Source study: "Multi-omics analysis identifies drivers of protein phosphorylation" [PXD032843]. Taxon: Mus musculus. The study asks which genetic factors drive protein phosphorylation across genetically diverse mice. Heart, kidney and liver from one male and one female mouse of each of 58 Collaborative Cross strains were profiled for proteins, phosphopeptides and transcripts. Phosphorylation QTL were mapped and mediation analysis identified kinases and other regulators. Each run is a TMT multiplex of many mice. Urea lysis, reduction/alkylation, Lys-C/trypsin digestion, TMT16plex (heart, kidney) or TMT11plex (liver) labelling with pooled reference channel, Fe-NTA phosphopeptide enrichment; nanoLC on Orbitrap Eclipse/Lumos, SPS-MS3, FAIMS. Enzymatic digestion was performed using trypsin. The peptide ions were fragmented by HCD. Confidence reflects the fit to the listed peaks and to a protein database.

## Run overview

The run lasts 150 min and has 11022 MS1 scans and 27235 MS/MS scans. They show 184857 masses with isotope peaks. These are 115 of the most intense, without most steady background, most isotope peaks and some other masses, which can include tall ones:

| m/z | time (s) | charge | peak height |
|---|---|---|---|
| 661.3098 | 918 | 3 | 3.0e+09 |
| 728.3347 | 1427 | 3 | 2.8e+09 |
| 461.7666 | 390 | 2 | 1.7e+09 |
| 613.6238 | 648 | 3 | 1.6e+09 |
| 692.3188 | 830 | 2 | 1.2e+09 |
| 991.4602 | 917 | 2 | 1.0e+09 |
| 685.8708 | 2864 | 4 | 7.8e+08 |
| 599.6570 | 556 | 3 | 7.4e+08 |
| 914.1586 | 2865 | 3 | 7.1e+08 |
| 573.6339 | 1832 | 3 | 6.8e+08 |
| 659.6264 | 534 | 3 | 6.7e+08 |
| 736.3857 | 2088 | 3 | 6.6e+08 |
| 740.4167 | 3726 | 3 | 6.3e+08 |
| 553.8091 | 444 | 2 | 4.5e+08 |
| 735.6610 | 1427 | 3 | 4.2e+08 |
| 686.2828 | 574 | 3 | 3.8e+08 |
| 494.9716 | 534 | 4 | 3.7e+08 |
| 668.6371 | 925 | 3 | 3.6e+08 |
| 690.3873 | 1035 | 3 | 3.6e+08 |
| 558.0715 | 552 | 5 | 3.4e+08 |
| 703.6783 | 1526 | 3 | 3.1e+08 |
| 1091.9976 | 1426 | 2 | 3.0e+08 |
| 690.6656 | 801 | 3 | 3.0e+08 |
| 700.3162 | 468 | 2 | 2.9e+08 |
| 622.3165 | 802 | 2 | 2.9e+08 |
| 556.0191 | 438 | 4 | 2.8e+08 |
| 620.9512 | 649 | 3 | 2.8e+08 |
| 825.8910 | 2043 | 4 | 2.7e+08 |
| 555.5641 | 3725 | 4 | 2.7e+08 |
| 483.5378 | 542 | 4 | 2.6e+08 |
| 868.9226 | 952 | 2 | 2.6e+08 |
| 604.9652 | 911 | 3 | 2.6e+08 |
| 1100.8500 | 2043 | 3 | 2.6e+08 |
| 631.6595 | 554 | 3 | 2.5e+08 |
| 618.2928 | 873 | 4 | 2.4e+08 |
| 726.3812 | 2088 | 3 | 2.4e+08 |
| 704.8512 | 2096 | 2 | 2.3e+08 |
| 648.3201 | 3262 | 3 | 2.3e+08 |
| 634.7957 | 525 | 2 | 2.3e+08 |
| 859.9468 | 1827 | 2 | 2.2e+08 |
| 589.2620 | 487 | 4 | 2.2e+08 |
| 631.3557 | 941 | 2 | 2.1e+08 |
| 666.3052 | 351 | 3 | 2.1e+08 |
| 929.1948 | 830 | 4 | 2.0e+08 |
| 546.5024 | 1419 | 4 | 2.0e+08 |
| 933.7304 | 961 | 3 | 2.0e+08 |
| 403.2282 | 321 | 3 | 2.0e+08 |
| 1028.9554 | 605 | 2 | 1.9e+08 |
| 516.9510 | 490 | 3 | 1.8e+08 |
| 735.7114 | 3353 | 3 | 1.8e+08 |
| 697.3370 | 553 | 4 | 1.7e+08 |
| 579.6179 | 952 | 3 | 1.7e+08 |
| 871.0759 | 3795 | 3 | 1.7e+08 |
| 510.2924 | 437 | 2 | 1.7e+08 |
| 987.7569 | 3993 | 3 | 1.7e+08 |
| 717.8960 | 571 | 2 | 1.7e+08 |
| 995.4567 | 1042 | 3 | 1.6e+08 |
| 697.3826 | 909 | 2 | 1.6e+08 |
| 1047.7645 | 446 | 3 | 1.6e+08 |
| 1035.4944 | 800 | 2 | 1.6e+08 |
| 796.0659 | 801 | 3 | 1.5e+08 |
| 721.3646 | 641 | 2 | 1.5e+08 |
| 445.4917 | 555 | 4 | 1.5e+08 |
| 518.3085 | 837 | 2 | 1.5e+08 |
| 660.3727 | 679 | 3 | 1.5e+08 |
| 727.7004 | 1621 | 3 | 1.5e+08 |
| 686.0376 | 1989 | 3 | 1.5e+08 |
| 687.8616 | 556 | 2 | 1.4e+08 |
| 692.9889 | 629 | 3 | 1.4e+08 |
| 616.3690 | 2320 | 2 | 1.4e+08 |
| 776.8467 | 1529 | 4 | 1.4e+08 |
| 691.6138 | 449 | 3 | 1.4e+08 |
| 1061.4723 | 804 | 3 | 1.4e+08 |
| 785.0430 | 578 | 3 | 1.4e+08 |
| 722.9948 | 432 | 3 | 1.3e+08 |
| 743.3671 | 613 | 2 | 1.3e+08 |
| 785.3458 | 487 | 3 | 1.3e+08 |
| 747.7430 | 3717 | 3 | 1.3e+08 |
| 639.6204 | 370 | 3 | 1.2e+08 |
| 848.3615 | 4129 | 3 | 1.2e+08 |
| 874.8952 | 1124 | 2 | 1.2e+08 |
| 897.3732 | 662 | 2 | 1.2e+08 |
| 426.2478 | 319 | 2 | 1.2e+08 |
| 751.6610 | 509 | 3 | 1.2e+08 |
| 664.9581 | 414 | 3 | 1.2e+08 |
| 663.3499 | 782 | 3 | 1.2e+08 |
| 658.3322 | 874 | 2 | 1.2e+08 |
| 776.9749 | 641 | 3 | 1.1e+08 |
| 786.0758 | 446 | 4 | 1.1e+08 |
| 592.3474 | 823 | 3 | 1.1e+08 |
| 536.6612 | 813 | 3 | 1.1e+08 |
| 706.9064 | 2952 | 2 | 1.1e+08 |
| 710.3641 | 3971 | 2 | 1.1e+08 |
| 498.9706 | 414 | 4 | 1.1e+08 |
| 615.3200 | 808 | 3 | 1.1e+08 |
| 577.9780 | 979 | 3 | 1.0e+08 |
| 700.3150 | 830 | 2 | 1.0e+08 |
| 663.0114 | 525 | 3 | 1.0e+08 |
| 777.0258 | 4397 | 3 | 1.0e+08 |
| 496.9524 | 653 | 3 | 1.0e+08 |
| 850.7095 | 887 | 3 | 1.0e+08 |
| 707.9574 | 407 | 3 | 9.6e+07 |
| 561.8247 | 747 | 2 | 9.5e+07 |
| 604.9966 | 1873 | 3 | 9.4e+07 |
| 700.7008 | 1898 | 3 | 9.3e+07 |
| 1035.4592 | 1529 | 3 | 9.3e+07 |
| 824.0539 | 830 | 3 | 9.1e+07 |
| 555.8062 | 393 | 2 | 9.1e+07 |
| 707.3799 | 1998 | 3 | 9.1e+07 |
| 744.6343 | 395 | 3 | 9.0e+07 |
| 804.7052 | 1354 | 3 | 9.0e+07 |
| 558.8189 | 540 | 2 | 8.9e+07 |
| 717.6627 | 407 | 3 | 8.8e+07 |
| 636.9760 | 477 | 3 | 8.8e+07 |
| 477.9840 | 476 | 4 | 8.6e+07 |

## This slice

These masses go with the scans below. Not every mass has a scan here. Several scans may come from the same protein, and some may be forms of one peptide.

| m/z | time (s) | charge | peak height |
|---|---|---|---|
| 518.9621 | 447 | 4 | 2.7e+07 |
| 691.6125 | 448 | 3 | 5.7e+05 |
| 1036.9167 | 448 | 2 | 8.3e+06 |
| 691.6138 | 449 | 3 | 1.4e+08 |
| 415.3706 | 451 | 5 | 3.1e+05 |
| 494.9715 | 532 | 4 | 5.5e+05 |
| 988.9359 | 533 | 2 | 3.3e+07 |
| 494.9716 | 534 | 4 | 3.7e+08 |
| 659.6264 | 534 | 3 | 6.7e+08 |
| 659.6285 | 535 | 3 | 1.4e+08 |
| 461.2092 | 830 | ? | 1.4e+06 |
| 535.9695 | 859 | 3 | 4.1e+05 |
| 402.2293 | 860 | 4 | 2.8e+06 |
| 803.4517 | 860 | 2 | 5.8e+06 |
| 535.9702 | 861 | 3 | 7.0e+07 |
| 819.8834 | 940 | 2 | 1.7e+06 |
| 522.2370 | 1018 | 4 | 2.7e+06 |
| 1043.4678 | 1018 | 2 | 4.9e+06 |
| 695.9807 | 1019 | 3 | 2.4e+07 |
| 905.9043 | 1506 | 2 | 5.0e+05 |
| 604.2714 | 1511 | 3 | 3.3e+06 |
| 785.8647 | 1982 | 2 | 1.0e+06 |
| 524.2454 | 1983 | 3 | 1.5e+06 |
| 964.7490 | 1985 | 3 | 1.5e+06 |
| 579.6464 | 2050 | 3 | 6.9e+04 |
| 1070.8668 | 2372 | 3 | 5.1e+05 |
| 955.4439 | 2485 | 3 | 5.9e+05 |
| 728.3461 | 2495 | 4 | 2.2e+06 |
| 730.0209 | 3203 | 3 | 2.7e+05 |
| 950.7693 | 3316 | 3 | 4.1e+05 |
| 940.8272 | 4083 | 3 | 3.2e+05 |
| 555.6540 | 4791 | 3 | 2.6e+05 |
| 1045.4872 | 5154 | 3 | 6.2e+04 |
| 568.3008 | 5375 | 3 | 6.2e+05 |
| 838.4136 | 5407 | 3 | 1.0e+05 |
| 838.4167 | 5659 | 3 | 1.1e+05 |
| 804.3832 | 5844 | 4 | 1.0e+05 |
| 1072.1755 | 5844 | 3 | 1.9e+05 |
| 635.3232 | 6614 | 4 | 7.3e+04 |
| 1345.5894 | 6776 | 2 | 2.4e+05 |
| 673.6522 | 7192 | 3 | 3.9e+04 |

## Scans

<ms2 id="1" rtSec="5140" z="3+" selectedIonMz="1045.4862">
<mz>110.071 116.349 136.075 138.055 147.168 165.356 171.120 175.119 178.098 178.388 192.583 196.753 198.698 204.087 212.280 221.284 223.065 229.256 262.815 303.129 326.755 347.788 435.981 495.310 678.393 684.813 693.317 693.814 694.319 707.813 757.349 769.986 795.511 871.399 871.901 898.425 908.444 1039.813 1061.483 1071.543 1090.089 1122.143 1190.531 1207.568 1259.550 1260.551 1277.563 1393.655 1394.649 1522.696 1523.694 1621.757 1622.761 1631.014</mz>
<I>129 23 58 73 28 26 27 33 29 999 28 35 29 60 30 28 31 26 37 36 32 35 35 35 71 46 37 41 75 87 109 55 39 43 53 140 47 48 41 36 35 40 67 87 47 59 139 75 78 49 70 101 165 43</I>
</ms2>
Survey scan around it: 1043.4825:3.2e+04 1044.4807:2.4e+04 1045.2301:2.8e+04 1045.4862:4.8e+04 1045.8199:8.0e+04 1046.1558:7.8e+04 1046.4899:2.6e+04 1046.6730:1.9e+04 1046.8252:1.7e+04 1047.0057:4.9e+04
Ion assignments: 175.119 [y1], 678.393 [y5], 908.444 [y7], 1207.568 [y10], 1393.655 [y11], 1522.696 [y12], 1621.757 [y13], 898.425 [b4], 1061.483 [b5], 1190.531 [b6], 1277.563 [b7], 707.813 [b8 2+], 757.349 [b9 2+], 871.399 [b11 2+], 1260.551 [y20-H2O 2+], 1259.550 [b7-H2O], 1039.813 [parent-NH3 3+], 110.071 [imm. H], 136.075 [imm. Y], 871.901 [b11 2+ 13C], 1394.649 [y11 13C], 1523.694 [y12 13C], 1622.761 [y13 13C]
Peptide call: [TMTpro]-EYWDYESHVVEWGNQDDYQLVR 0.99

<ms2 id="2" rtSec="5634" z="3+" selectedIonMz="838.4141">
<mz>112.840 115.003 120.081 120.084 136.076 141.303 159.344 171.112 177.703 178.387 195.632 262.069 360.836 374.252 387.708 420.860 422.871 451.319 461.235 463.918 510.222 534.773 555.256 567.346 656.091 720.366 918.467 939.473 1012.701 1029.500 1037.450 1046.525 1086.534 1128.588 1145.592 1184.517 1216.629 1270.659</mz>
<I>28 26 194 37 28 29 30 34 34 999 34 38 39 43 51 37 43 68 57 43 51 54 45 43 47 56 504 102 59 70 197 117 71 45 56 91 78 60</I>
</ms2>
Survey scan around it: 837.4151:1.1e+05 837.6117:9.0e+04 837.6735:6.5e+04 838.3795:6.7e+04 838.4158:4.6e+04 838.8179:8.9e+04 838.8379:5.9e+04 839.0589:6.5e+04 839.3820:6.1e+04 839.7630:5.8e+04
Ion assignments: 720.366 [y6], 918.467 [y8], 1046.525 [y9], 1145.592 [y10], 1216.629 [y11], 567.346 [b2], 1037.450 [b6], 1184.517 [b7], 1029.500 [y9-NH3], 939.473 [b6-H3PO4], 1086.534 [b7-H3PO4], 1270.659 [b9-H3PO4], 171.112 [int AV], 461.235 [int EFLA], 120.081 [imm. F], 136.076 [imm. Y]
Peptide call: [TMTpro]-VYSS[Phospho]SEFLAVQPTPTFAER 0.40; else [TMTpro]-VYS[Phospho]SSEFLAVQPTPTFAER 0.30; else [TMTpro]-VYSSS[Phospho]EFLAVQPTPTFAER 0.20
Same sequence; the site is what is uncertain.

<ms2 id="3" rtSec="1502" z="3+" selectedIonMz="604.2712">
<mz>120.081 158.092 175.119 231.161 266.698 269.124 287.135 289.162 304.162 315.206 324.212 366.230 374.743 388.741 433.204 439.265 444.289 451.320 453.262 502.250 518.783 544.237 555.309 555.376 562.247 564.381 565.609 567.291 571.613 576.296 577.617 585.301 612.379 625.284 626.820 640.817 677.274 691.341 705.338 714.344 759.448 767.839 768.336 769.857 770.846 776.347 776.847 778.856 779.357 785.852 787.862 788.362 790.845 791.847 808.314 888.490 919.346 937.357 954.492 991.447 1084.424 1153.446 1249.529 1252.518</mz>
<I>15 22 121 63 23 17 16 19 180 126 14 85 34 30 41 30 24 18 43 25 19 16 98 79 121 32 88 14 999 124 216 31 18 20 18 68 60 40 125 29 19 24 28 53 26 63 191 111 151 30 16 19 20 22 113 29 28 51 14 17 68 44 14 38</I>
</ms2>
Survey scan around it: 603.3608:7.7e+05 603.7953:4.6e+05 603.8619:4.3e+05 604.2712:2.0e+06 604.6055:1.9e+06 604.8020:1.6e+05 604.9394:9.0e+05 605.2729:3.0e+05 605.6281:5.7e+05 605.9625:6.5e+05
Ion assignments: 175.119 [y1], 304.162 [y2], 433.204 [y3], 562.247 [y4], 677.274 [y5], 808.314 [y6], 937.357 [y7], 1084.424 [y8], 231.161 [b1 2+], 502.250 [b5 2+], 625.284 [b7 2+], 158.092 [y1-NH3], 287.135 [y2-NH3], 544.237 [y4-H2O], 919.346 [y7-H2O], 1153.446 [y9-H3PO4], 1252.518 [y10-H3PO4], 315.206 [b3-H3PO4 2+], 388.741 [b4-H3PO4 2+], 453.262 [b5-H3PO4 2+], 518.783 [b6-H3PO4 2+], 576.296 [b7-H3PO4 2+], 640.817 [b8-H3PO4 2+], 705.338 [b9-H3PO4 2+], 769.857 [b10-H3PO4 2+], 571.613 [parent-H3PO4 3+], 120.081 [imm. F]
Peptide call: [TMTpro]-RVS[Phospho]FEMDEEER 0.99

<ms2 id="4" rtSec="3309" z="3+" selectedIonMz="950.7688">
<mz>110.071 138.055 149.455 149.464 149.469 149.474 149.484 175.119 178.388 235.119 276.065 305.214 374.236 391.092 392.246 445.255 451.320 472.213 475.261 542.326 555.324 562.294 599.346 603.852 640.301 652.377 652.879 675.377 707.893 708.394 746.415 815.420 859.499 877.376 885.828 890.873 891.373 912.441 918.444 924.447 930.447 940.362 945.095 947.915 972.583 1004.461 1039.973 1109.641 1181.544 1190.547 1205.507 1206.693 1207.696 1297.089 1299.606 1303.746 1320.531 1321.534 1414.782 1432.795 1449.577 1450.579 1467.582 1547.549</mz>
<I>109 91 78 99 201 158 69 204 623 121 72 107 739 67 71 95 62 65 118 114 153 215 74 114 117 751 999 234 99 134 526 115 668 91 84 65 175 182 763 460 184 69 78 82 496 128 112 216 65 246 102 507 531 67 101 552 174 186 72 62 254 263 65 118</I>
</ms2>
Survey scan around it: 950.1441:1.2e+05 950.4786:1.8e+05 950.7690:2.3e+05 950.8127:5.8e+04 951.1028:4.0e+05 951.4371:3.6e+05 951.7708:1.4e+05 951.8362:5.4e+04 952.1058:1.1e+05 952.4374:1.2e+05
Ion assignments: 175.119 [y1], 475.261 [y4], 562.294 [y5], 675.377 [y6], 746.415 [y7], 859.499 [y8], 972.583 [y9], 1109.641 [y10], 555.324 [y10 2+], 1206.693 [y11], 603.852 [y11 2+], 1303.746 [y12], 652.377 [y12 2+], 1432.795 [y13], 472.213 [b1], 640.301 [b3], 1547.549 [b11], 1414.782 [y13-H2O], 707.893 [y13-H2O 2+], 1181.544 [y22-NH3 2+], 542.326 [b3-H3PO4], 599.346 [b4-H3PO4], 815.420 [b6-H3PO4], 930.447 [b7-H3PO4], 1205.507 [b9-H3PO4], 1320.531 [b10-H3PO4], 1449.577 [b11-H3PO4], 890.873 [b14-H3PO4 2+], 945.095 [parent-NH3 3+], 235.119 [int PH], 276.065 [int DC[Carbamidomethyl]], 391.092 [int DC[Carbamidomethyl]D], 445.255 [int PPHL], 110.071 [imm. H], 305.214 [tag ion], 652.879 [y12 2+ 13C], 708.394 [y13-H2O 2+ 13C], 1207.696 [y11 13C], 1321.534 [b10-H3PO4 13C], 1450.579 [b11-H3PO4 13C]
Peptide call: [TMTpro]-S[Phospho]PAGSEDC[Carbamidomethyl]DDEPPHLIALSSVNR 0.99

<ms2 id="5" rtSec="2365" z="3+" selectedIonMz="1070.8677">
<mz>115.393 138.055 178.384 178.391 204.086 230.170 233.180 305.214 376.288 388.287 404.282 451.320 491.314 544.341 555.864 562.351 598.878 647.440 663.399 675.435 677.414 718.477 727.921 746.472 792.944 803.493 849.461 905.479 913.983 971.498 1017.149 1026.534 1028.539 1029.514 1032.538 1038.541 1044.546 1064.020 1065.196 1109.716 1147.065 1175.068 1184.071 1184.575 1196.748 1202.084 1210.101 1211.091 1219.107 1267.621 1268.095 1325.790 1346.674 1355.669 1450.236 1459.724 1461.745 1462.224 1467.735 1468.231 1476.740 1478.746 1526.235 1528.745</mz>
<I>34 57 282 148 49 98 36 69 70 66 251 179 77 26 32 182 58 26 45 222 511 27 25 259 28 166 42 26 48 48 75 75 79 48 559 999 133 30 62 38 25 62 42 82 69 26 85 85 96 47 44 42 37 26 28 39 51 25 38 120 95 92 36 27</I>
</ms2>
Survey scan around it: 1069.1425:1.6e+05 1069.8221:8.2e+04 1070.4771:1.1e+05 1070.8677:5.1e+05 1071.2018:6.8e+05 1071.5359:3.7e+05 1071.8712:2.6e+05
Ion assignments: 451.320 [y1], 677.414 [y3], 1109.716 [y4], 1196.748 [y5], 598.878 [y5 2+], 1325.790 [y6], 663.399 [y6 2+], 727.921 [y7 2+], 849.461 [y9 2+], 913.983 [y10 2+], 971.498 [y11 2+], 404.282 [b1], 491.314 [b2], 562.351 [b3], 675.435 [b4], 746.472 [b5], 803.493 [b6], 905.479 [y10-NH3 2+], 1064.020 [y13-NH3 2+], 1184.071 [y16-H3PO4 2+], 544.341 [b3-H2O], 376.288 [a1], 647.440 [a4], 718.477 [a5], 1065.196 [parent-NH3 3+], 305.214 [tag ion], 1184.575 [y16-H3PO4 2+ 13C]
Peptide call: [TMTpro]-VSALAGPS[Phospho]SDDENEEESK[TMTpro]PEK[TMTpro] 0.55; else [TMTpro]-VSALAGPSS[Phospho]DDENEEESK[TMTpro]PEK[TMTpro] 0.45
Same sequence; the site is what is uncertain.

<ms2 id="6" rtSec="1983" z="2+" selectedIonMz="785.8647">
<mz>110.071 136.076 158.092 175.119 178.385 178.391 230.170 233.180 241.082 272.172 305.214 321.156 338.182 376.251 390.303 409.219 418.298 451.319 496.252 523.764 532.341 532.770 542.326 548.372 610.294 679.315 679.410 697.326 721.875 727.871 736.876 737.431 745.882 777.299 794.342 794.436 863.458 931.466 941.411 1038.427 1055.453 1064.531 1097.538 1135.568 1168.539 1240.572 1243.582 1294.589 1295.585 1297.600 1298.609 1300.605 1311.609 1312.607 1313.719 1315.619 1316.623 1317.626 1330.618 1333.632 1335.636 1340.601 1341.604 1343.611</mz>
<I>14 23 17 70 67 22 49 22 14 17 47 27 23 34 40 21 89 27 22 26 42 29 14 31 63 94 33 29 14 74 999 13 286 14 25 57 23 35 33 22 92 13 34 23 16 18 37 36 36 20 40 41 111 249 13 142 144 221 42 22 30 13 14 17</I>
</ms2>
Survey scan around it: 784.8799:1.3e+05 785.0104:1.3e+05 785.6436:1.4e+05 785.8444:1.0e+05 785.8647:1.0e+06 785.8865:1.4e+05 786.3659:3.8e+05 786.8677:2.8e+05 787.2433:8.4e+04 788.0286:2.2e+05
Ion assignments: 175.119 [y1], 338.182 [y2], 409.219 [y3], 496.252 [y4], 610.294 [y5], 777.299 [y6], 418.298 [b1], 532.341 [b2], 679.410 [b3], 794.436 [b4], 158.092 [y1-NH3], 321.156 [y2-NH3], 679.315 [y6-H3PO4], 794.342 [y7-H3PO4], 941.411 [y8-H3PO4], 1055.453 [y9-H3PO4], 863.458 [b5-H3PO4], 1064.531 [b7-H3PO4], 1135.568 [b8-H3PO4], 390.303 [a1], 736.876 [parent-H3PO4 2+], 136.076 [imm. Y], 305.214 [tag ion]
Peptide call: [TMTpro]-INFDS[Phospho]NSAYR 0.98

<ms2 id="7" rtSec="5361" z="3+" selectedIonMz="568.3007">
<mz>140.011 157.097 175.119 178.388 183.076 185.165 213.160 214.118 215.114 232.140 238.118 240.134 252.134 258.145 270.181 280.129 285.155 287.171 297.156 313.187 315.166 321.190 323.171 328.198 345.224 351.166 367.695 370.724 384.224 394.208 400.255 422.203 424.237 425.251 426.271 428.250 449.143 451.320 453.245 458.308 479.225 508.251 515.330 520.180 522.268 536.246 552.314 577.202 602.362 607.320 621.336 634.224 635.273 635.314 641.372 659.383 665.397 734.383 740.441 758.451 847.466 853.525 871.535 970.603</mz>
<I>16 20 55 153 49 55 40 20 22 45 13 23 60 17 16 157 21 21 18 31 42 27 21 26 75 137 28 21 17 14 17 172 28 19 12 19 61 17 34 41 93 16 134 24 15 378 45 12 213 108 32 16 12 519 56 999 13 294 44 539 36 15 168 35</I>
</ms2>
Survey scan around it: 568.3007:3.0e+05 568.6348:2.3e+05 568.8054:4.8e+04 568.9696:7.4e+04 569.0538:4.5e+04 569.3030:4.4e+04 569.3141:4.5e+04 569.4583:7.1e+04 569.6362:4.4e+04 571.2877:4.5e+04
Ion assignments: 175.119 [y1], 232.140 [y2], 345.224 [y3], 458.308 [y4], 515.330 [y5], 602.362 [y6], 659.383 [y7], 758.451 [y8], 871.535 [y9], 970.603 [y10], 449.143 [b4], 520.180 [b5], 577.202 [b6], 634.224 [b7], 215.114 [y2-NH3], 328.198 [y3-NH3], 641.372 [y7-H2O], 321.190 [y7-H2O 2+], 740.441 [y8-H2O], 370.724 [y8-H2O 2+], 853.525 [y9-H2O], 183.076 [b2-H3PO4], 280.129 [b3-H3PO4], 351.166 [b4-H3PO4], 422.203 [b5-H3PO4], 479.225 [b6-H3PO4], 536.246 [b7-H3PO4], 635.314 [b8-H3PO4], 734.383 [b9-H3PO4], 847.466 [b10-H3PO4], 157.097 [int GV], 185.165 [int VI-CO], 213.160 [int VI], 214.118 [int GGV], 240.134 [int PAA], 258.145 [int SGL], 270.181 [int IVG], 285.155 [int AGGV], 297.156 [int PAAG], 313.187 [int GGVV], 315.166 [int GSGL], 453.245 [int PAAGGV]
Peptide call: [Acetyl]-AS[Phospho]PAAGGVVIVGSGLIGR 0.99

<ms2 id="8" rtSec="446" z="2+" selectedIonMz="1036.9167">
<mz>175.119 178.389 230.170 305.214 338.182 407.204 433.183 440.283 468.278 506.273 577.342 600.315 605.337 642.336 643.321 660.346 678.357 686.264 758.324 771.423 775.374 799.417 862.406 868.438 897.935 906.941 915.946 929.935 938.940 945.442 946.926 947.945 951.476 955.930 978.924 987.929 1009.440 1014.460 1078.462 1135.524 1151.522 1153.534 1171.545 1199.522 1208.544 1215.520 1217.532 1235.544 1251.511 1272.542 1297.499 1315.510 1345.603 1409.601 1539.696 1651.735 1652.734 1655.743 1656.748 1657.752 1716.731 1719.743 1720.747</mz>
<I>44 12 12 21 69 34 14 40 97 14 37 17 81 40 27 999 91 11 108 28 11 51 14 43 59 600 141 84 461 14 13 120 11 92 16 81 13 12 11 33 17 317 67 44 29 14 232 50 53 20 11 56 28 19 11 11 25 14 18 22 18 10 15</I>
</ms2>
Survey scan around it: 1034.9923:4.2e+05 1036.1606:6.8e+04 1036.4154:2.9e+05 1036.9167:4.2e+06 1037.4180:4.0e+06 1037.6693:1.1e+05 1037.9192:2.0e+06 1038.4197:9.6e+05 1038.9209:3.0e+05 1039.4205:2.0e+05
Ion assignments: 175.119 [y1], 338.182 [y2], 758.324 [y6], 468.278 [b1], 605.337 [b2], 799.417 [b4], 1315.510 [b8], 407.204 [y3-H3PO4], 506.273 [y4-H3PO4], 660.346 [y6-H3PO4], 775.374 [y7-H3PO4], 862.406 [y8-H3PO4], 1009.440 [y9-H3PO4], 868.438 [b5-H3PO4], 1217.532 [b8-H3PO4], 1251.511 [b8-CH4SO], 1297.499 [b8-H2O], 440.283 [a1], 577.342 [a2], 771.423 [a4], 987.929 [parent-H3PO4 2+], 305.214 [tag ion]
Peptide call: [TMTpro]-YHGHS[Phospho]M[Oxidation]SDPGVS[Phospho]YR 0.99

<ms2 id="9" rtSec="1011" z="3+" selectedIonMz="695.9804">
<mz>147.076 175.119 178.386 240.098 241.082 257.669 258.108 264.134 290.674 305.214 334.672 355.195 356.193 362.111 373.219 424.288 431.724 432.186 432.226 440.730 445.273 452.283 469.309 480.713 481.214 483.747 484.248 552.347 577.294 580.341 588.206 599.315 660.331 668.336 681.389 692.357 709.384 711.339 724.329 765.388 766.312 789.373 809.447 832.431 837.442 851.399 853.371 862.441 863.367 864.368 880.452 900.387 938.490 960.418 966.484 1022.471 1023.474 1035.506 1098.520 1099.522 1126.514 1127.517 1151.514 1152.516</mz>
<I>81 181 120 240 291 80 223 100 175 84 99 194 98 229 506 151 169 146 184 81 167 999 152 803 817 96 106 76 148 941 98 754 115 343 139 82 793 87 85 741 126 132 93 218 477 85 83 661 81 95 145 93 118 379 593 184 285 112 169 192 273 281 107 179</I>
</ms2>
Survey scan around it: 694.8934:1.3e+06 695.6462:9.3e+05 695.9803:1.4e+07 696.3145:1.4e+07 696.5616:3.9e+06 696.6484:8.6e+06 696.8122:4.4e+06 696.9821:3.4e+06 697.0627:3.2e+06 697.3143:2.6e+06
Ion assignments: 175.119 [y1], 373.219 [y3], 599.315 [y5], 766.312 [y6], 863.367 [y7], 432.186 [y7 2+], 960.418 [y8], 480.713 [y8 2+], 452.283 [b1], 580.341 [b2], 709.384 [b3], 837.442 [b4], 966.484 [b5], 1126.514 [b6], 356.193 [y3-NH3], 484.248 [y4-H2O], 668.336 [y6-H3PO4], 334.672 [y6-H3PO4 2+], 765.388 [y7-H3PO4], 862.441 [y8-H3PO4], 431.724 [y8-H3PO4 2+], 1022.471 [y9-H3PO4], 1151.514 [y10-H3PO4], 692.357 [b3-NH3], 424.288 [a1], 552.347 [a2], 681.389 [a3], 809.447 [a4], 938.490 [a5], 1098.520 [a6], 240.098 [int QE-H2O], 258.108 [int QE], 362.111 [int PPS[Phospho]], 588.206 [int PPS[Phospho]PE], 305.214 [tag ion], 432.226 [y8-H3PO4 2+ 13C], 481.214 [y8 2+ 13C], 1099.522 [a6 13C], 1127.517 [b6 13C]
Peptide call: [TMTpro]-FQEQEC[Carbamidomethyl]PPS[Phospho]PEPTR 0.99

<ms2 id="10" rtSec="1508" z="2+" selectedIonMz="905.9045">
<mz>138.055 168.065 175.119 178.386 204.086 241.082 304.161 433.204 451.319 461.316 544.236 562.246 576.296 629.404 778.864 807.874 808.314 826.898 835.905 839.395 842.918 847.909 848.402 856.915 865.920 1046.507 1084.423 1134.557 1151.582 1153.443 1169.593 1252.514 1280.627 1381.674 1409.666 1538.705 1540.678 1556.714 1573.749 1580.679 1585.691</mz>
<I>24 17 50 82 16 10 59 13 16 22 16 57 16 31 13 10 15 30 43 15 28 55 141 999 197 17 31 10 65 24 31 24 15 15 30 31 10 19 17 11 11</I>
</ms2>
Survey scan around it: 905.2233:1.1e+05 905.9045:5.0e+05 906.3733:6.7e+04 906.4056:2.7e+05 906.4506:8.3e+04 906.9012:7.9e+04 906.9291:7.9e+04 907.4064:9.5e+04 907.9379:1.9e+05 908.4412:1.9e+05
The same neutral mass as scan 3, in a different charge state and at about the same time. The peaks in common include scan 3's y1, y2, y3, y4, y6 and y8.
Ion assignments: 175.119 [y1], 304.161 [y2], 433.204 [y3], 562.246 [y4], 808.314 [y6], 1084.423 [y8], 461.316 [b1], 544.236 [y4-H2O], 1153.443 [y9-H3PO4], 1252.514 [y10-H3PO4], 629.404 [b3-H3PO4], 1151.582 [b7-H3PO4], 576.296 [b7-H3PO4 2+], 1280.627 [b8-H3PO4], 1409.666 [b9-H3PO4], 1538.705 [b10-H3PO4], 856.915 [parent-H3PO4 2+]
Peptide call: [TMTpro]-RVS[Phospho]FEMDEEER 0.99

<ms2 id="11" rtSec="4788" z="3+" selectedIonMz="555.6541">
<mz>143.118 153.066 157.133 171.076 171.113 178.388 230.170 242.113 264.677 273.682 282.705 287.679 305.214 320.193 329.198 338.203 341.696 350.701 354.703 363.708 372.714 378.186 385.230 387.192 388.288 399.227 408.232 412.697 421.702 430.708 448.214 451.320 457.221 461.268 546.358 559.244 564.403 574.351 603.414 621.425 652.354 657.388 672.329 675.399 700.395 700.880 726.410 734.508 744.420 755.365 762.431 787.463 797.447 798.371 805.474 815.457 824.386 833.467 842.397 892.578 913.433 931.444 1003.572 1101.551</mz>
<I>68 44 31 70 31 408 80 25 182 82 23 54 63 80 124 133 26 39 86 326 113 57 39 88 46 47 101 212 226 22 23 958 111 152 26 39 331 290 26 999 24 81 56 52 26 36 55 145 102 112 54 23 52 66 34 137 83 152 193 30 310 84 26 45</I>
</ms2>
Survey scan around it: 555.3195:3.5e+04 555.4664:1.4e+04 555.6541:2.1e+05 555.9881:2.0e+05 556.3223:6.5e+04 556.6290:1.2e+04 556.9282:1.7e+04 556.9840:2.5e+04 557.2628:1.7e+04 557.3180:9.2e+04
Ion assignments: 451.320 [y1], 564.403 [y2], 282.705 [y2 2+], 621.425 [y3], 734.508 [y4], 892.578 [y6], 559.244 [b2], 672.329 [b3], 931.444 [b6], 1101.551 [b8], 603.414 [y3-H2O], 461.268 [b2-H3PO4], 574.351 [b3-H3PO4], 675.399 [b4-H3PO4], 755.365 [b4-H2O], 762.431 [b5-H3PO4], 842.397 [b5-H2O], 833.467 [b6-H3PO4], 913.433 [b6-H2O], 1003.572 [b8-H3PO4], 143.118 [int LG-CO], 171.113 [int LG], 305.214 [tag ion]
Peptide call: [TMTpro]-S[Phospho]SITSALGLK[TMTpro] 0.55; else [TMTpro]-SS[Phospho]ITSALGLK[TMTpro] 0.40
Same sequence; the site is what is uncertain.

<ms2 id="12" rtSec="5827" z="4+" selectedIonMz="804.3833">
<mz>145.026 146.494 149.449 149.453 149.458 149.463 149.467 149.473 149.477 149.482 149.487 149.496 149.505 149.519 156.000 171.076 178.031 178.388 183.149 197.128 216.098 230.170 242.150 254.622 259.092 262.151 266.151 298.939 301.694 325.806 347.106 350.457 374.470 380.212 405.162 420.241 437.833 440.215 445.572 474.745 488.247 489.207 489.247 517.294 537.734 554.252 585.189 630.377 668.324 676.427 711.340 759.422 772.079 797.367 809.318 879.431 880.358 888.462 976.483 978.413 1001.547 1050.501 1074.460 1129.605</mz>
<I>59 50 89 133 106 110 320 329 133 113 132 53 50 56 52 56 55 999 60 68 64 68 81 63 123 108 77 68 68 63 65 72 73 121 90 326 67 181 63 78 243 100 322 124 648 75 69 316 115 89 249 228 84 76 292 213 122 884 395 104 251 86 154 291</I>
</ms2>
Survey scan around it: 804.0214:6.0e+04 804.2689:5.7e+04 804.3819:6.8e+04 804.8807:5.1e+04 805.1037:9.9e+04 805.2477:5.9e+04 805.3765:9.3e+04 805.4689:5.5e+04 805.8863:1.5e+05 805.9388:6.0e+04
Ion assignments: 262.151 [y2], 488.247 [y4], 809.318 [y7], 405.162 [y7 2+], 880.358 [y8], 489.207 [y9 2+], 1074.460 [y10], 537.734 [y10 2+], 420.241 [b1], 517.294 [b2], 630.377 [b3], 759.422 [b4], 888.462 [b5], 1001.547 [b6], 1129.605 [b7], 711.340 [y7-H3PO4], 879.431 [y9-H3PO4], 440.215 [y9-H3PO4 2+], 976.483 [y10-H3PO4], 216.098 [int SQ], 242.150 [int IQ], 259.092 [int EE], 266.151 [int PPA], 668.324 [int PLNDLD]
Peptide call: [TMTpro]-DPLEEIQPLNDLDESQPPAPGS[Phospho]PESR 0.99

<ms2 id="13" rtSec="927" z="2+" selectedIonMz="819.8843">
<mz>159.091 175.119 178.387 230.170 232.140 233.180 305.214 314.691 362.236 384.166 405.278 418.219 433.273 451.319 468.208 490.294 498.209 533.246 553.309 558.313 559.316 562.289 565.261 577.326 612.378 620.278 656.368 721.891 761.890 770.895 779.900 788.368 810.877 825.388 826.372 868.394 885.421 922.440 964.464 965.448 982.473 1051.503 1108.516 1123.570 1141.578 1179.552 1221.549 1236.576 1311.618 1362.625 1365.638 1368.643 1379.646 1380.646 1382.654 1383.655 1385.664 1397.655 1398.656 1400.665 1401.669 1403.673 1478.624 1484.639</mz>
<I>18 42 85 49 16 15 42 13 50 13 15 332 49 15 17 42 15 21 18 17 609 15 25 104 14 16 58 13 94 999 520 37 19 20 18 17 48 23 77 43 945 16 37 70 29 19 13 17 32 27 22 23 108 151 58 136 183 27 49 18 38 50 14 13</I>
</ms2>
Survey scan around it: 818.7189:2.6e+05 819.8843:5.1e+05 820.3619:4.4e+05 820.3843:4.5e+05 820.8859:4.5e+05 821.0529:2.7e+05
Ion assignments: 175.119 [y1], 232.140 [y2], 418.219 [y3], 533.246 [y4], 620.278 [y5], 788.368 [y7], 885.421 [y8], 982.473 [y9], 362.236 [b1], 433.273 [b2], 490.294 [b3], 1221.549 [b10], 868.394 [y8-NH3], 964.464 [y9-H2O], 965.448 [y9-NH3], 1051.503 [y10-H3PO4], 1108.516 [y11-H3PO4], 1179.552 [y12-H3PO4], 559.316 [b4-H3PO4], 656.368 [b5-H3PO4], 1123.570 [b10-H3PO4], 405.278 [a2], 770.895 [parent-H3PO4 2+], 810.877 [parent-H2O 2+], 468.208 [int PPASD], 565.261 [int PPPASD], 159.091 [imm. W], 305.214 [tag ion]
Peptide call: [TMTpro]-GAGS[Phospho]PPPASDWGR 0.99

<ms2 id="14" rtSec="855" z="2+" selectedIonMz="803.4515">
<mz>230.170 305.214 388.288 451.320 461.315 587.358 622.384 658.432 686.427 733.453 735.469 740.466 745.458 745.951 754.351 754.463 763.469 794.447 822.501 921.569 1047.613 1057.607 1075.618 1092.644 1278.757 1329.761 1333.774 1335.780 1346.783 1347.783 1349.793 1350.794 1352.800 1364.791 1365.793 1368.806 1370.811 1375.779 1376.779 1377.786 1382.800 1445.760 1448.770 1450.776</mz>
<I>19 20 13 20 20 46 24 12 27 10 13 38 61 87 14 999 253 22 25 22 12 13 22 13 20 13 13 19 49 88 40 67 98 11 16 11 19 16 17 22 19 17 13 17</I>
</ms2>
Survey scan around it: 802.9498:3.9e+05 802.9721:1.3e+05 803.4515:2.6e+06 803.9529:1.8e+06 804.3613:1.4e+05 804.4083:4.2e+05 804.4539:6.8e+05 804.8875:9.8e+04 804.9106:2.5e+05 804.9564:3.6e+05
Ion assignments: 451.320 [y1], 622.384 [y3], 735.469 [y4], 822.501 [y5], 921.569 [y6], 461.315 [b1], 1047.613 [y8-H3PO4], 587.358 [b3-H3PO4], 686.427 [b4-H3PO4], 1057.607 [b8-H3PO4], 754.463 [parent-H3PO4 2+], 794.447 [parent-H2O 2+], 305.214 [tag ion]
Peptide call: [TMTpro]-RGS[Phospho]VSLGNK[TMTpro] 0.99

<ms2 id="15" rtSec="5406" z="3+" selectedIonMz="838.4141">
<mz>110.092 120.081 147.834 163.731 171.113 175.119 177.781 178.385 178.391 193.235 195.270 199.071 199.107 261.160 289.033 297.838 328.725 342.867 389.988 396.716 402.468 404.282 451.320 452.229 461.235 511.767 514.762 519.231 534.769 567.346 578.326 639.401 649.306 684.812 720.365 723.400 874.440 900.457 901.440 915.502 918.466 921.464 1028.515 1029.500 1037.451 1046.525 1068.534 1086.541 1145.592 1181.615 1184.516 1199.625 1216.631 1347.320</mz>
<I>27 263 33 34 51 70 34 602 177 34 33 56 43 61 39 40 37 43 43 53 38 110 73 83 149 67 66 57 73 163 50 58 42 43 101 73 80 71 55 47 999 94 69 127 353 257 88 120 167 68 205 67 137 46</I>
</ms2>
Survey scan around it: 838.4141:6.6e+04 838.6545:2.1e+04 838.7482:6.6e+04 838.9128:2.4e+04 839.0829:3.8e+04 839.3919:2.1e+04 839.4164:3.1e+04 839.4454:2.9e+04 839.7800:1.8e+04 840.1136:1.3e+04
Ion assignments: 175.119 [y1], 720.365 [y6], 918.466 [y8], 1046.525 [y9], 1145.592 [y10], 1216.631 [y11], 404.282 [b1], 567.346 [b2], 1037.451 [b6], 1184.516 [b7], 900.457 [y8-H2O], 901.440 [y8-NH3], 1028.515 [y9-H2O], 1029.500 [y9-NH3], 514.762 [y9-H2O 2+], 723.400 [b4-H3PO4], 1086.541 [b7-H3PO4], 1199.625 [b8-H3PO4], 171.113 [int AV], 199.107 [int PT], 261.160 [int FL], 461.235 [int EFLA], 120.081 [imm. F]
Peptide call: [TMTpro]-VYSS[Phospho]SEFLAVQPTPTFAER 0.50; else [TMTpro]-VYS[Phospho]SSEFLAVQPTPTFAER 0.30; else [TMTpro]-VYSSS[Phospho]EFLAVQPTPTFAER 0.15
Same sequence; the site is what is uncertain.

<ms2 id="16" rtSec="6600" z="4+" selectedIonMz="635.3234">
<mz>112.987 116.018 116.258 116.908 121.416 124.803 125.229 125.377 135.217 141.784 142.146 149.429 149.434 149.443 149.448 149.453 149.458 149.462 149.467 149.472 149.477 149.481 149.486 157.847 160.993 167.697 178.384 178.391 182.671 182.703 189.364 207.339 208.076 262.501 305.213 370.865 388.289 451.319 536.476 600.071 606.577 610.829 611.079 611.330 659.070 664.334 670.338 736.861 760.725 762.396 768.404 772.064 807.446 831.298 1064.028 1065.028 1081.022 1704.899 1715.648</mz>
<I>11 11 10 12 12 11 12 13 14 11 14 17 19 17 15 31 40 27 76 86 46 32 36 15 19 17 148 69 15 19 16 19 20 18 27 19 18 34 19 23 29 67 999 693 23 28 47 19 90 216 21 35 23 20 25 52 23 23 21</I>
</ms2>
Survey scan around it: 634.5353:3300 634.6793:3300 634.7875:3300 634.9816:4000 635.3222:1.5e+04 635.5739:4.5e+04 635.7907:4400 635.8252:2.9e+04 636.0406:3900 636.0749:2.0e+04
Ion assignments: no ion series assigned
Peptide call: unknown

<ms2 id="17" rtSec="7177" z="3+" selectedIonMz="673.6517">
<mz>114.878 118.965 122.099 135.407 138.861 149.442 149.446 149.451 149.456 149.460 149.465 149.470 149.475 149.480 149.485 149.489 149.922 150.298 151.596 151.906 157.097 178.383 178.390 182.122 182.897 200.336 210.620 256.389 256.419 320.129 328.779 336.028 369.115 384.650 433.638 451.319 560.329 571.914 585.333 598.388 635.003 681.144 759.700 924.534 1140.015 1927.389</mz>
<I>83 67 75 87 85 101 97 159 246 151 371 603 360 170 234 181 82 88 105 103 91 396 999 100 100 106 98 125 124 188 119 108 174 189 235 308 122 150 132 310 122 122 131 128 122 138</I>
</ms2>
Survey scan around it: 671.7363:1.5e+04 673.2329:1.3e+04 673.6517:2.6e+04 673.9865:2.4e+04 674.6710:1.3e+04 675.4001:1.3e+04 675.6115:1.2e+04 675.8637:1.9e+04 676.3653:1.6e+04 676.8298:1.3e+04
Ion assignments: no ion series assigned
Peptide call: no reliable match

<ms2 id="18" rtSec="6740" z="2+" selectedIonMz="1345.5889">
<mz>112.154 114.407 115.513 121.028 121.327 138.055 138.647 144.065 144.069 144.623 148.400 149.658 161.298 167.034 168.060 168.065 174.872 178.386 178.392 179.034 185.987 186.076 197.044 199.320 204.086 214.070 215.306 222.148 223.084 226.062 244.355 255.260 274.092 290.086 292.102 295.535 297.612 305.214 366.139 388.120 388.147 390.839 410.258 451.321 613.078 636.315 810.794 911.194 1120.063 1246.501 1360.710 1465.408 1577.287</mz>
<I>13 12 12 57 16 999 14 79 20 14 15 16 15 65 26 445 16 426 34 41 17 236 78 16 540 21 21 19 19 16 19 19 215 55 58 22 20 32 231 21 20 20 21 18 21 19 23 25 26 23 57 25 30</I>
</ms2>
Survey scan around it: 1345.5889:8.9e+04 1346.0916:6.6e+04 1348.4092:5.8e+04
Ion assignments: no ion series assigned
Peptide call: unassigned

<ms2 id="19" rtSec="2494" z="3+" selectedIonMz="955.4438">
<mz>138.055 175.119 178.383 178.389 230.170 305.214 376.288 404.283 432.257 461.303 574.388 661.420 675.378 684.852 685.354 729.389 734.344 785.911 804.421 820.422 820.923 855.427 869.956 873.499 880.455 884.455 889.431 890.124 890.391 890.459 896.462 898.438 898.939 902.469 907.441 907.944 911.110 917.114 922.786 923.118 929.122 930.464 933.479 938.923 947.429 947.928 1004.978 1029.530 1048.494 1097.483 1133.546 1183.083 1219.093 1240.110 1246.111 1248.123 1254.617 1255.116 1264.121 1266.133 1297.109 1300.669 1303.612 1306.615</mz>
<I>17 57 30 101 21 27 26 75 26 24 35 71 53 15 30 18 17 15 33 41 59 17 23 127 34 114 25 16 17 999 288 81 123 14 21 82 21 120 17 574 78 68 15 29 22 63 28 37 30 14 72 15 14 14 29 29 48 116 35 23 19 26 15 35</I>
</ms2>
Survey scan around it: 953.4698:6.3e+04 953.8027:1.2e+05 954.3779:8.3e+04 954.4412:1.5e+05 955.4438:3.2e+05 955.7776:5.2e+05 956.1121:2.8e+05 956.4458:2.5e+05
Ion assignments: 175.119 [y1], 432.257 [y4], 675.378 [y7], 804.421 [y8], 404.283 [b1], 461.303 [b2], 574.388 [b3], 661.420 [b4], 873.499 [b6], 1300.669 [b11], 785.911 [b13 2+], 930.464 [y10-H3PO4], 1029.530 [y11-H3PO4], 820.422 [b14-H3PO4 2+], 869.956 [b15-H3PO4 2+], 376.288 [a1], 922.786 [parent-H3PO4 3+], 305.214 [tag ion], 820.923 [b14-H3PO4 2+ 13C]
Peptide call: [TMTpro]-VGLSPDSPAGDRNS[Phospho]VGS[Phospho]EGSVGSIR 0.80; else [TMTpro]-VGLSPDS[Phospho]PAGDRNSVGS[Phospho]EGSVGSIR 0.15
Same sequence; the site is what is uncertain.

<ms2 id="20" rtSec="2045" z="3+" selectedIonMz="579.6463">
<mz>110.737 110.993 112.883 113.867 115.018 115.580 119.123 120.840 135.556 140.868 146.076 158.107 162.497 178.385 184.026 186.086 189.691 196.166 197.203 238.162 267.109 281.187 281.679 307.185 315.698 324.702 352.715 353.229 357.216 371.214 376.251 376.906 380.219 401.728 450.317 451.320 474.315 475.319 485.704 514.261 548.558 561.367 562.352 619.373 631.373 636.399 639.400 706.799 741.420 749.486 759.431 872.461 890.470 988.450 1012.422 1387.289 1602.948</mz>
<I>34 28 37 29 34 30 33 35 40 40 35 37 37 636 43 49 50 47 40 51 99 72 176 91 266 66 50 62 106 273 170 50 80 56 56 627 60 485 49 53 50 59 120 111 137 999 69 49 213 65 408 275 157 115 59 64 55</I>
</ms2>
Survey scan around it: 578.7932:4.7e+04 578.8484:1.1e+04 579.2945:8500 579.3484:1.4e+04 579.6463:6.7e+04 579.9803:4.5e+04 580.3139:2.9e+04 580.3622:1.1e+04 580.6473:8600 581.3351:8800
Ion assignments: 451.320 [y1], 636.399 [y3], 749.486 [y4], 376.251 [b1], 475.319 [b2], 562.352 [b3], 988.450 [b6], 561.367 [y2-H2O], 281.679 [y2-NH3 2+], 619.373 [y3-NH3], 631.373 [b4-H3PO4], 759.431 [b5-H3PO4], 890.470 [b6-H3PO4], 186.086 [int GQ]
Peptide call: [TMTpro]-AVSS[Phospho]QMIGQK[TMTpro] 0.95

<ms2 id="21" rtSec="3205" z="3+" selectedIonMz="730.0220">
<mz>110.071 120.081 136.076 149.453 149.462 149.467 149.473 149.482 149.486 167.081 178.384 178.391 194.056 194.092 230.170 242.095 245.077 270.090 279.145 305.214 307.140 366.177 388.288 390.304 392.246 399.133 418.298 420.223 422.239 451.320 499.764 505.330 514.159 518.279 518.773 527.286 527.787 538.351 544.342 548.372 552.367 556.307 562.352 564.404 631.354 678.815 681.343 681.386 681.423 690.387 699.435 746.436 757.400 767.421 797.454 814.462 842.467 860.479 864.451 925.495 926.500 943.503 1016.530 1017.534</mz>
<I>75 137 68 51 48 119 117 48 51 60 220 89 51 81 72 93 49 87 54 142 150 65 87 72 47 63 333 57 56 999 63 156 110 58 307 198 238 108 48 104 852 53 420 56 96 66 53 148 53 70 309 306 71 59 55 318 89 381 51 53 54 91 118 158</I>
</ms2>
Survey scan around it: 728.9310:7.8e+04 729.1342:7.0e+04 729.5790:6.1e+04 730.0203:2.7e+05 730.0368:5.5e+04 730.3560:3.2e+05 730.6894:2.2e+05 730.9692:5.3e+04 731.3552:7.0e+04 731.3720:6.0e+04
Ion assignments: 451.320 [y1], 552.367 [y2], 699.435 [y3], 814.462 [y4], 943.503 [y5], 418.298 [b1], 505.330 [b2], 562.352 [b3], 746.436 [b5], 860.479 [b6], 681.423 [y3-H2O], 925.495 [y5-H2O], 544.342 [b3-H2O], 842.467 [b6-H2O], 1016.530 [b8-H3PO4], 390.304 [a1], 245.077 [int ED], 120.081 [imm. F], 305.214 [tag ion], 926.500 [y5-H2O 13C]
Peptide call: [TMTpro]-LSGPSNSS[Phospho]MEDFTK[TMTpro] 0.70; else [TMTpro]-LSGPSNS[Phospho]SMEDFTK[TMTpro] 0.25
Same sequence; the site is what is uncertain.

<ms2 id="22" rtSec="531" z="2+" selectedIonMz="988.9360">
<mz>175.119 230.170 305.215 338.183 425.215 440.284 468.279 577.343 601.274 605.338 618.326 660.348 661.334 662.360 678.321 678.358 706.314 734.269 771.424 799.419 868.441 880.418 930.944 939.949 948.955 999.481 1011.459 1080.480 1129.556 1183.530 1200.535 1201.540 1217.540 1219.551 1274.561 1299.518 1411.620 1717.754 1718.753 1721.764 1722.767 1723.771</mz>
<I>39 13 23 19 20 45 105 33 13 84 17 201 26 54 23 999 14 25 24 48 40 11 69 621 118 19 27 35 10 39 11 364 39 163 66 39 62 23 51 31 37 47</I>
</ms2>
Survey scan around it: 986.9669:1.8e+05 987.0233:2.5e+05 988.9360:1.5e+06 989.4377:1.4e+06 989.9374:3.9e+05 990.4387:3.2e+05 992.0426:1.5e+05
Compared with scan 8, this peptide measures about 95.96 Da lighter. Recurring here: scan 8's b1, b2, b4, y1 and y2.
Ion assignments: 175.119 [y1], 338.183 [y2], 425.215 [y3], 678.358 [y6], 880.418 [y8], 1011.459 [y9], 468.279 [b1], 605.338 [b2], 662.360 [b3], 799.419 [b4], 1299.518 [b8], 660.348 [y6-H2O], 661.334 [y6-NH3], 1080.480 [y10-H3PO4], 1217.540 [y11-H3PO4], 1274.561 [y12-H3PO4], 1411.620 [y13-H3PO4], 706.314 [y13-H3PO4 2+], 868.441 [b5-H3PO4], 999.481 [b6-H3PO4], 1201.540 [b8-H3PO4], 601.274 [b8-H3PO4 2+], 440.284 [a1], 577.343 [a2], 771.424 [a4], 939.949 [parent-H3PO4 2+], 305.215 [tag ion]
Peptide call: [TMTpro]-YHGHS[Phospho]MSDPGVSYR 0.99

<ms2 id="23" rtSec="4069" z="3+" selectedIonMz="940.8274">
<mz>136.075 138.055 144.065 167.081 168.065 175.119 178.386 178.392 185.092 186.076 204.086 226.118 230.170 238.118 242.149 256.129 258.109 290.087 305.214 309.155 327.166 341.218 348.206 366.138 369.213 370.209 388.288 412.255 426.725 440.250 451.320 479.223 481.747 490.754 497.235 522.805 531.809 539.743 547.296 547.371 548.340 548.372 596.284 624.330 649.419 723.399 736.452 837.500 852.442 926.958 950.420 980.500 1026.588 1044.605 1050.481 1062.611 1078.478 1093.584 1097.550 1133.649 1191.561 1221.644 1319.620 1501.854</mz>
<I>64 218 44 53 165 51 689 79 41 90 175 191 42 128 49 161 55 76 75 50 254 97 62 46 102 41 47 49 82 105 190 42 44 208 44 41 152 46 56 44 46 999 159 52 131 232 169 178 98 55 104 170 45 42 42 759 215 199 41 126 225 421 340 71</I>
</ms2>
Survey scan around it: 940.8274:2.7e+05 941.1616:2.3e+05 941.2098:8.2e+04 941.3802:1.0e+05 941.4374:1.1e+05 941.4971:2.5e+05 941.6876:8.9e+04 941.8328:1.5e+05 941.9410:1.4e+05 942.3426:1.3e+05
Ion assignments: 451.320 [y1], 548.372 [y2], 649.419 [y3], 736.452 [y4], 837.500 [y5], 1062.611 [y7], 531.809 [y7 2+], 1133.649 [y8], 1501.854 [y12], 950.420 [b5], 1078.478 [b6], 1191.561 [b7], 1319.620 [b8], 1044.605 [y7-H2O], 522.805 [y7-H2O 2+], 624.330 [b3-H3PO4], 723.399 [b4-H3PO4], 852.442 [b5-H3PO4], 980.500 [b6-H3PO4], 1093.584 [b7-H3PO4], 1221.644 [b8-H3PO4], 1050.481 [a6], 167.081 [int PS-H2O], 185.092 [int PS], 226.118 [int QP], 238.118 [int PSA-H2O], 242.149 [int QL], 256.129 [int PSA], 258.109 [int EQ], 309.155 [int PQT-H2O], 327.166 [int PQT], 369.213 [int PSAL], 370.209 [int QLQ], 440.250 [int PSALA], 136.075 [imm. Y], 305.214 [tag ion]
Peptide call: [TMTpro]-SYS[Phospho]VEQLQPSALAPQTSTPK[TMTpro] 0.95

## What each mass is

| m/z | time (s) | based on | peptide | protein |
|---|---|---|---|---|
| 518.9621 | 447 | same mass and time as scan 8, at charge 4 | [TMTpro]-YHGHS[Phospho]M[Oxidation]SDPGVS[Phospho]YR | Pdha1 |
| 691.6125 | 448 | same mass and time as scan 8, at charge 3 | [TMTpro]-YHGHS[Phospho]M[Oxidation]SDPGVS[Phospho]YR | Pdha1 |
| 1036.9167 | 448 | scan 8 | [TMTpro]-YHGHS[Phospho]M[Oxidation]SDPGVS[Phospho]YR | Pdha1 |
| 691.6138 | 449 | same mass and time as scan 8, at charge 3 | [TMTpro]-YHGHS[Phospho]M[Oxidation]SDPGVS[Phospho]YR | Pdha1 |
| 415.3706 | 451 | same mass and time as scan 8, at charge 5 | [TMTpro]-YHGHS[Phospho]M[Oxidation]SDPGVS[Phospho]YR | Pdha1 |
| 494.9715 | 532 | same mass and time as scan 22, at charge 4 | [TMTpro]-YHGHS[Phospho]MSDPGVSYR | Pdha1 |
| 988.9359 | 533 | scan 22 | [TMTpro]-YHGHS[Phospho]MSDPGVSYR | Pdha1 |
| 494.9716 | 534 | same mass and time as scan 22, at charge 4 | [TMTpro]-YHGHS[Phospho]MSDPGVSYR | Pdha1 |
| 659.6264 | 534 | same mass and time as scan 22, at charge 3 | [TMTpro]-YHGHS[Phospho]MSDPGVSYR | Pdha1 |
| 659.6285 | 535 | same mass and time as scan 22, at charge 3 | [TMTpro]-YHGHS[Phospho]MSDPGVSYR | Pdha1 |
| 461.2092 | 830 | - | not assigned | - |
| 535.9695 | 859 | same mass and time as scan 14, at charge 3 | [TMTpro]-RGS[Phospho]VSLGNK[TMTpro] | Sord |
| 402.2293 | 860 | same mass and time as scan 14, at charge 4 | [TMTpro]-RGS[Phospho]VSLGNK[TMTpro] | Sord |
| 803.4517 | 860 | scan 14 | [TMTpro]-RGS[Phospho]VSLGNK[TMTpro] | Sord |
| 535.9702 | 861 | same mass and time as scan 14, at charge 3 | [TMTpro]-RGS[Phospho]VSLGNK[TMTpro] | Sord |
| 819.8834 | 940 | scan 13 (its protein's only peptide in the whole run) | [TMTpro]-GAGS[Phospho]PPPASDWGR | Fbxo4 (rests on one peptide) |
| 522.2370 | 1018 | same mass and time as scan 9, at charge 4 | [TMTpro]-FQEQEC[Carbamidomethyl]PPS[Phospho]PEPTR | Rras2 |
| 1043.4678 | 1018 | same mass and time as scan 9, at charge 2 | [TMTpro]-FQEQEC[Carbamidomethyl]PPS[Phospho]PEPTR | Rras2 |
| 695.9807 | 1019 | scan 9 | [TMTpro]-FQEQEC[Carbamidomethyl]PPS[Phospho]PEPTR | Rras2 |
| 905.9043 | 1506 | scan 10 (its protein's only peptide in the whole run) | [TMTpro]-RVS[Phospho]FEMDEEER | Chchd6 (rests on one peptide) |
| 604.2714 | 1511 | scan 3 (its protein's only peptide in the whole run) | [TMTpro]-RVS[Phospho]FEMDEEER | Chchd6 (rests on one peptide) |
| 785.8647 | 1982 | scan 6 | [TMTpro]-INFDS[Phospho]NSAYR | Sucla2 |
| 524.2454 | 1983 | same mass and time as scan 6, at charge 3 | [TMTpro]-INFDS[Phospho]NSAYR | Sucla2 |
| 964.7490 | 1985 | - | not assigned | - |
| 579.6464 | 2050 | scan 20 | [TMTpro]-AVSS[Phospho]QMIGQK[TMTpro] | Sucla2 |
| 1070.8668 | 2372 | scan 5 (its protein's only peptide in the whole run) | [TMTpro]-VSALAGPS[Phospho]SDDENEEESK[TMTpro]PEK[TMTpro] (site uncertain) | Hectd1 (rests on one peptide) |
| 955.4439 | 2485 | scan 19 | [TMTpro]-VGLSPDSPAGDRNS[Phospho]VGS[Phospho]EGSVGSIR (site uncertain) | Caskin2 |
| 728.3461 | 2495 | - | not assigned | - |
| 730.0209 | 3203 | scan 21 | [TMTpro]-LSGPSNSS[Phospho]MEDFTK[TMTpro] (site uncertain) | Rasal2 |
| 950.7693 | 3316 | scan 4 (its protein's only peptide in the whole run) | [TMTpro]-S[Phospho]PAGSEDC[Carbamidomethyl]DDEPPHLIALSSVNR | Riok2 (rests on one peptide) |
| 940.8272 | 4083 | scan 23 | [TMTpro]-SYS[Phospho]VEQLQPSALAPQTSTPK[TMTpro] | cDNA sequence BC034090 (A0A087WP46) |
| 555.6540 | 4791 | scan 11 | [TMTpro]-S[Phospho]SITSALGLK[TMTpro] (site uncertain) | cDNA sequence BC034090 (A0A087WP46) |
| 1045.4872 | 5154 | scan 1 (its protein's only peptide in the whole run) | [TMTpro]-EYWDYESHVVEWGNQDDYQLVR | Csnk2a1 (rests on one peptide) |
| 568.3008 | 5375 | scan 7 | [Acetyl]-AS[Phospho]PAAGGVVIVGSGLIGR | Cryl1 |
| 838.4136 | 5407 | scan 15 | [TMTpro]-VYSS[Phospho]SEFLAVQPTPTFAER (site uncertain) | Mast3 |
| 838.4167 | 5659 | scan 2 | [TMTpro]-VYSS[Phospho]SEFLAVQPTPTFAER (site uncertain) | Mast3 |
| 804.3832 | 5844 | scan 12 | [TMTpro]-DPLEEIQPLNDLDESQPPAPGS[Phospho]PESR | Mast3 |
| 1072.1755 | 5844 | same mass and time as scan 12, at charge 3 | [TMTpro]-DPLEEIQPLNDLDESQPPAPGS[Phospho]PESR | Mast3 |
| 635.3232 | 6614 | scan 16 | not assigned | - |
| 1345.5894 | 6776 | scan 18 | not assigned | - |
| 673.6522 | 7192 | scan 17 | not assigned | - |

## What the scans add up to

- Scans 2, 12 and 15: 2 peptides of Microtubule-associated serine/threonine-protein kinase 3 (Mast3, Q3U214). These scans cover residues 349-374 and 729-747 of its 1321 residues.
- Scans 6 and 20: 2 peptides of Succinate--CoA ligase [ADP-forming] subunit beta, mitochondrial (Sucla2, Q9Z2I9). These scans cover residues 130-139 and 275-284 of its 463 residues.
- Scans 11 and 23: 2 peptides of cDNA sequence BC034090 (BC034090, A0A087WP46). These scans cover residues 975-984 and 1003-1022 of its 1202 residues.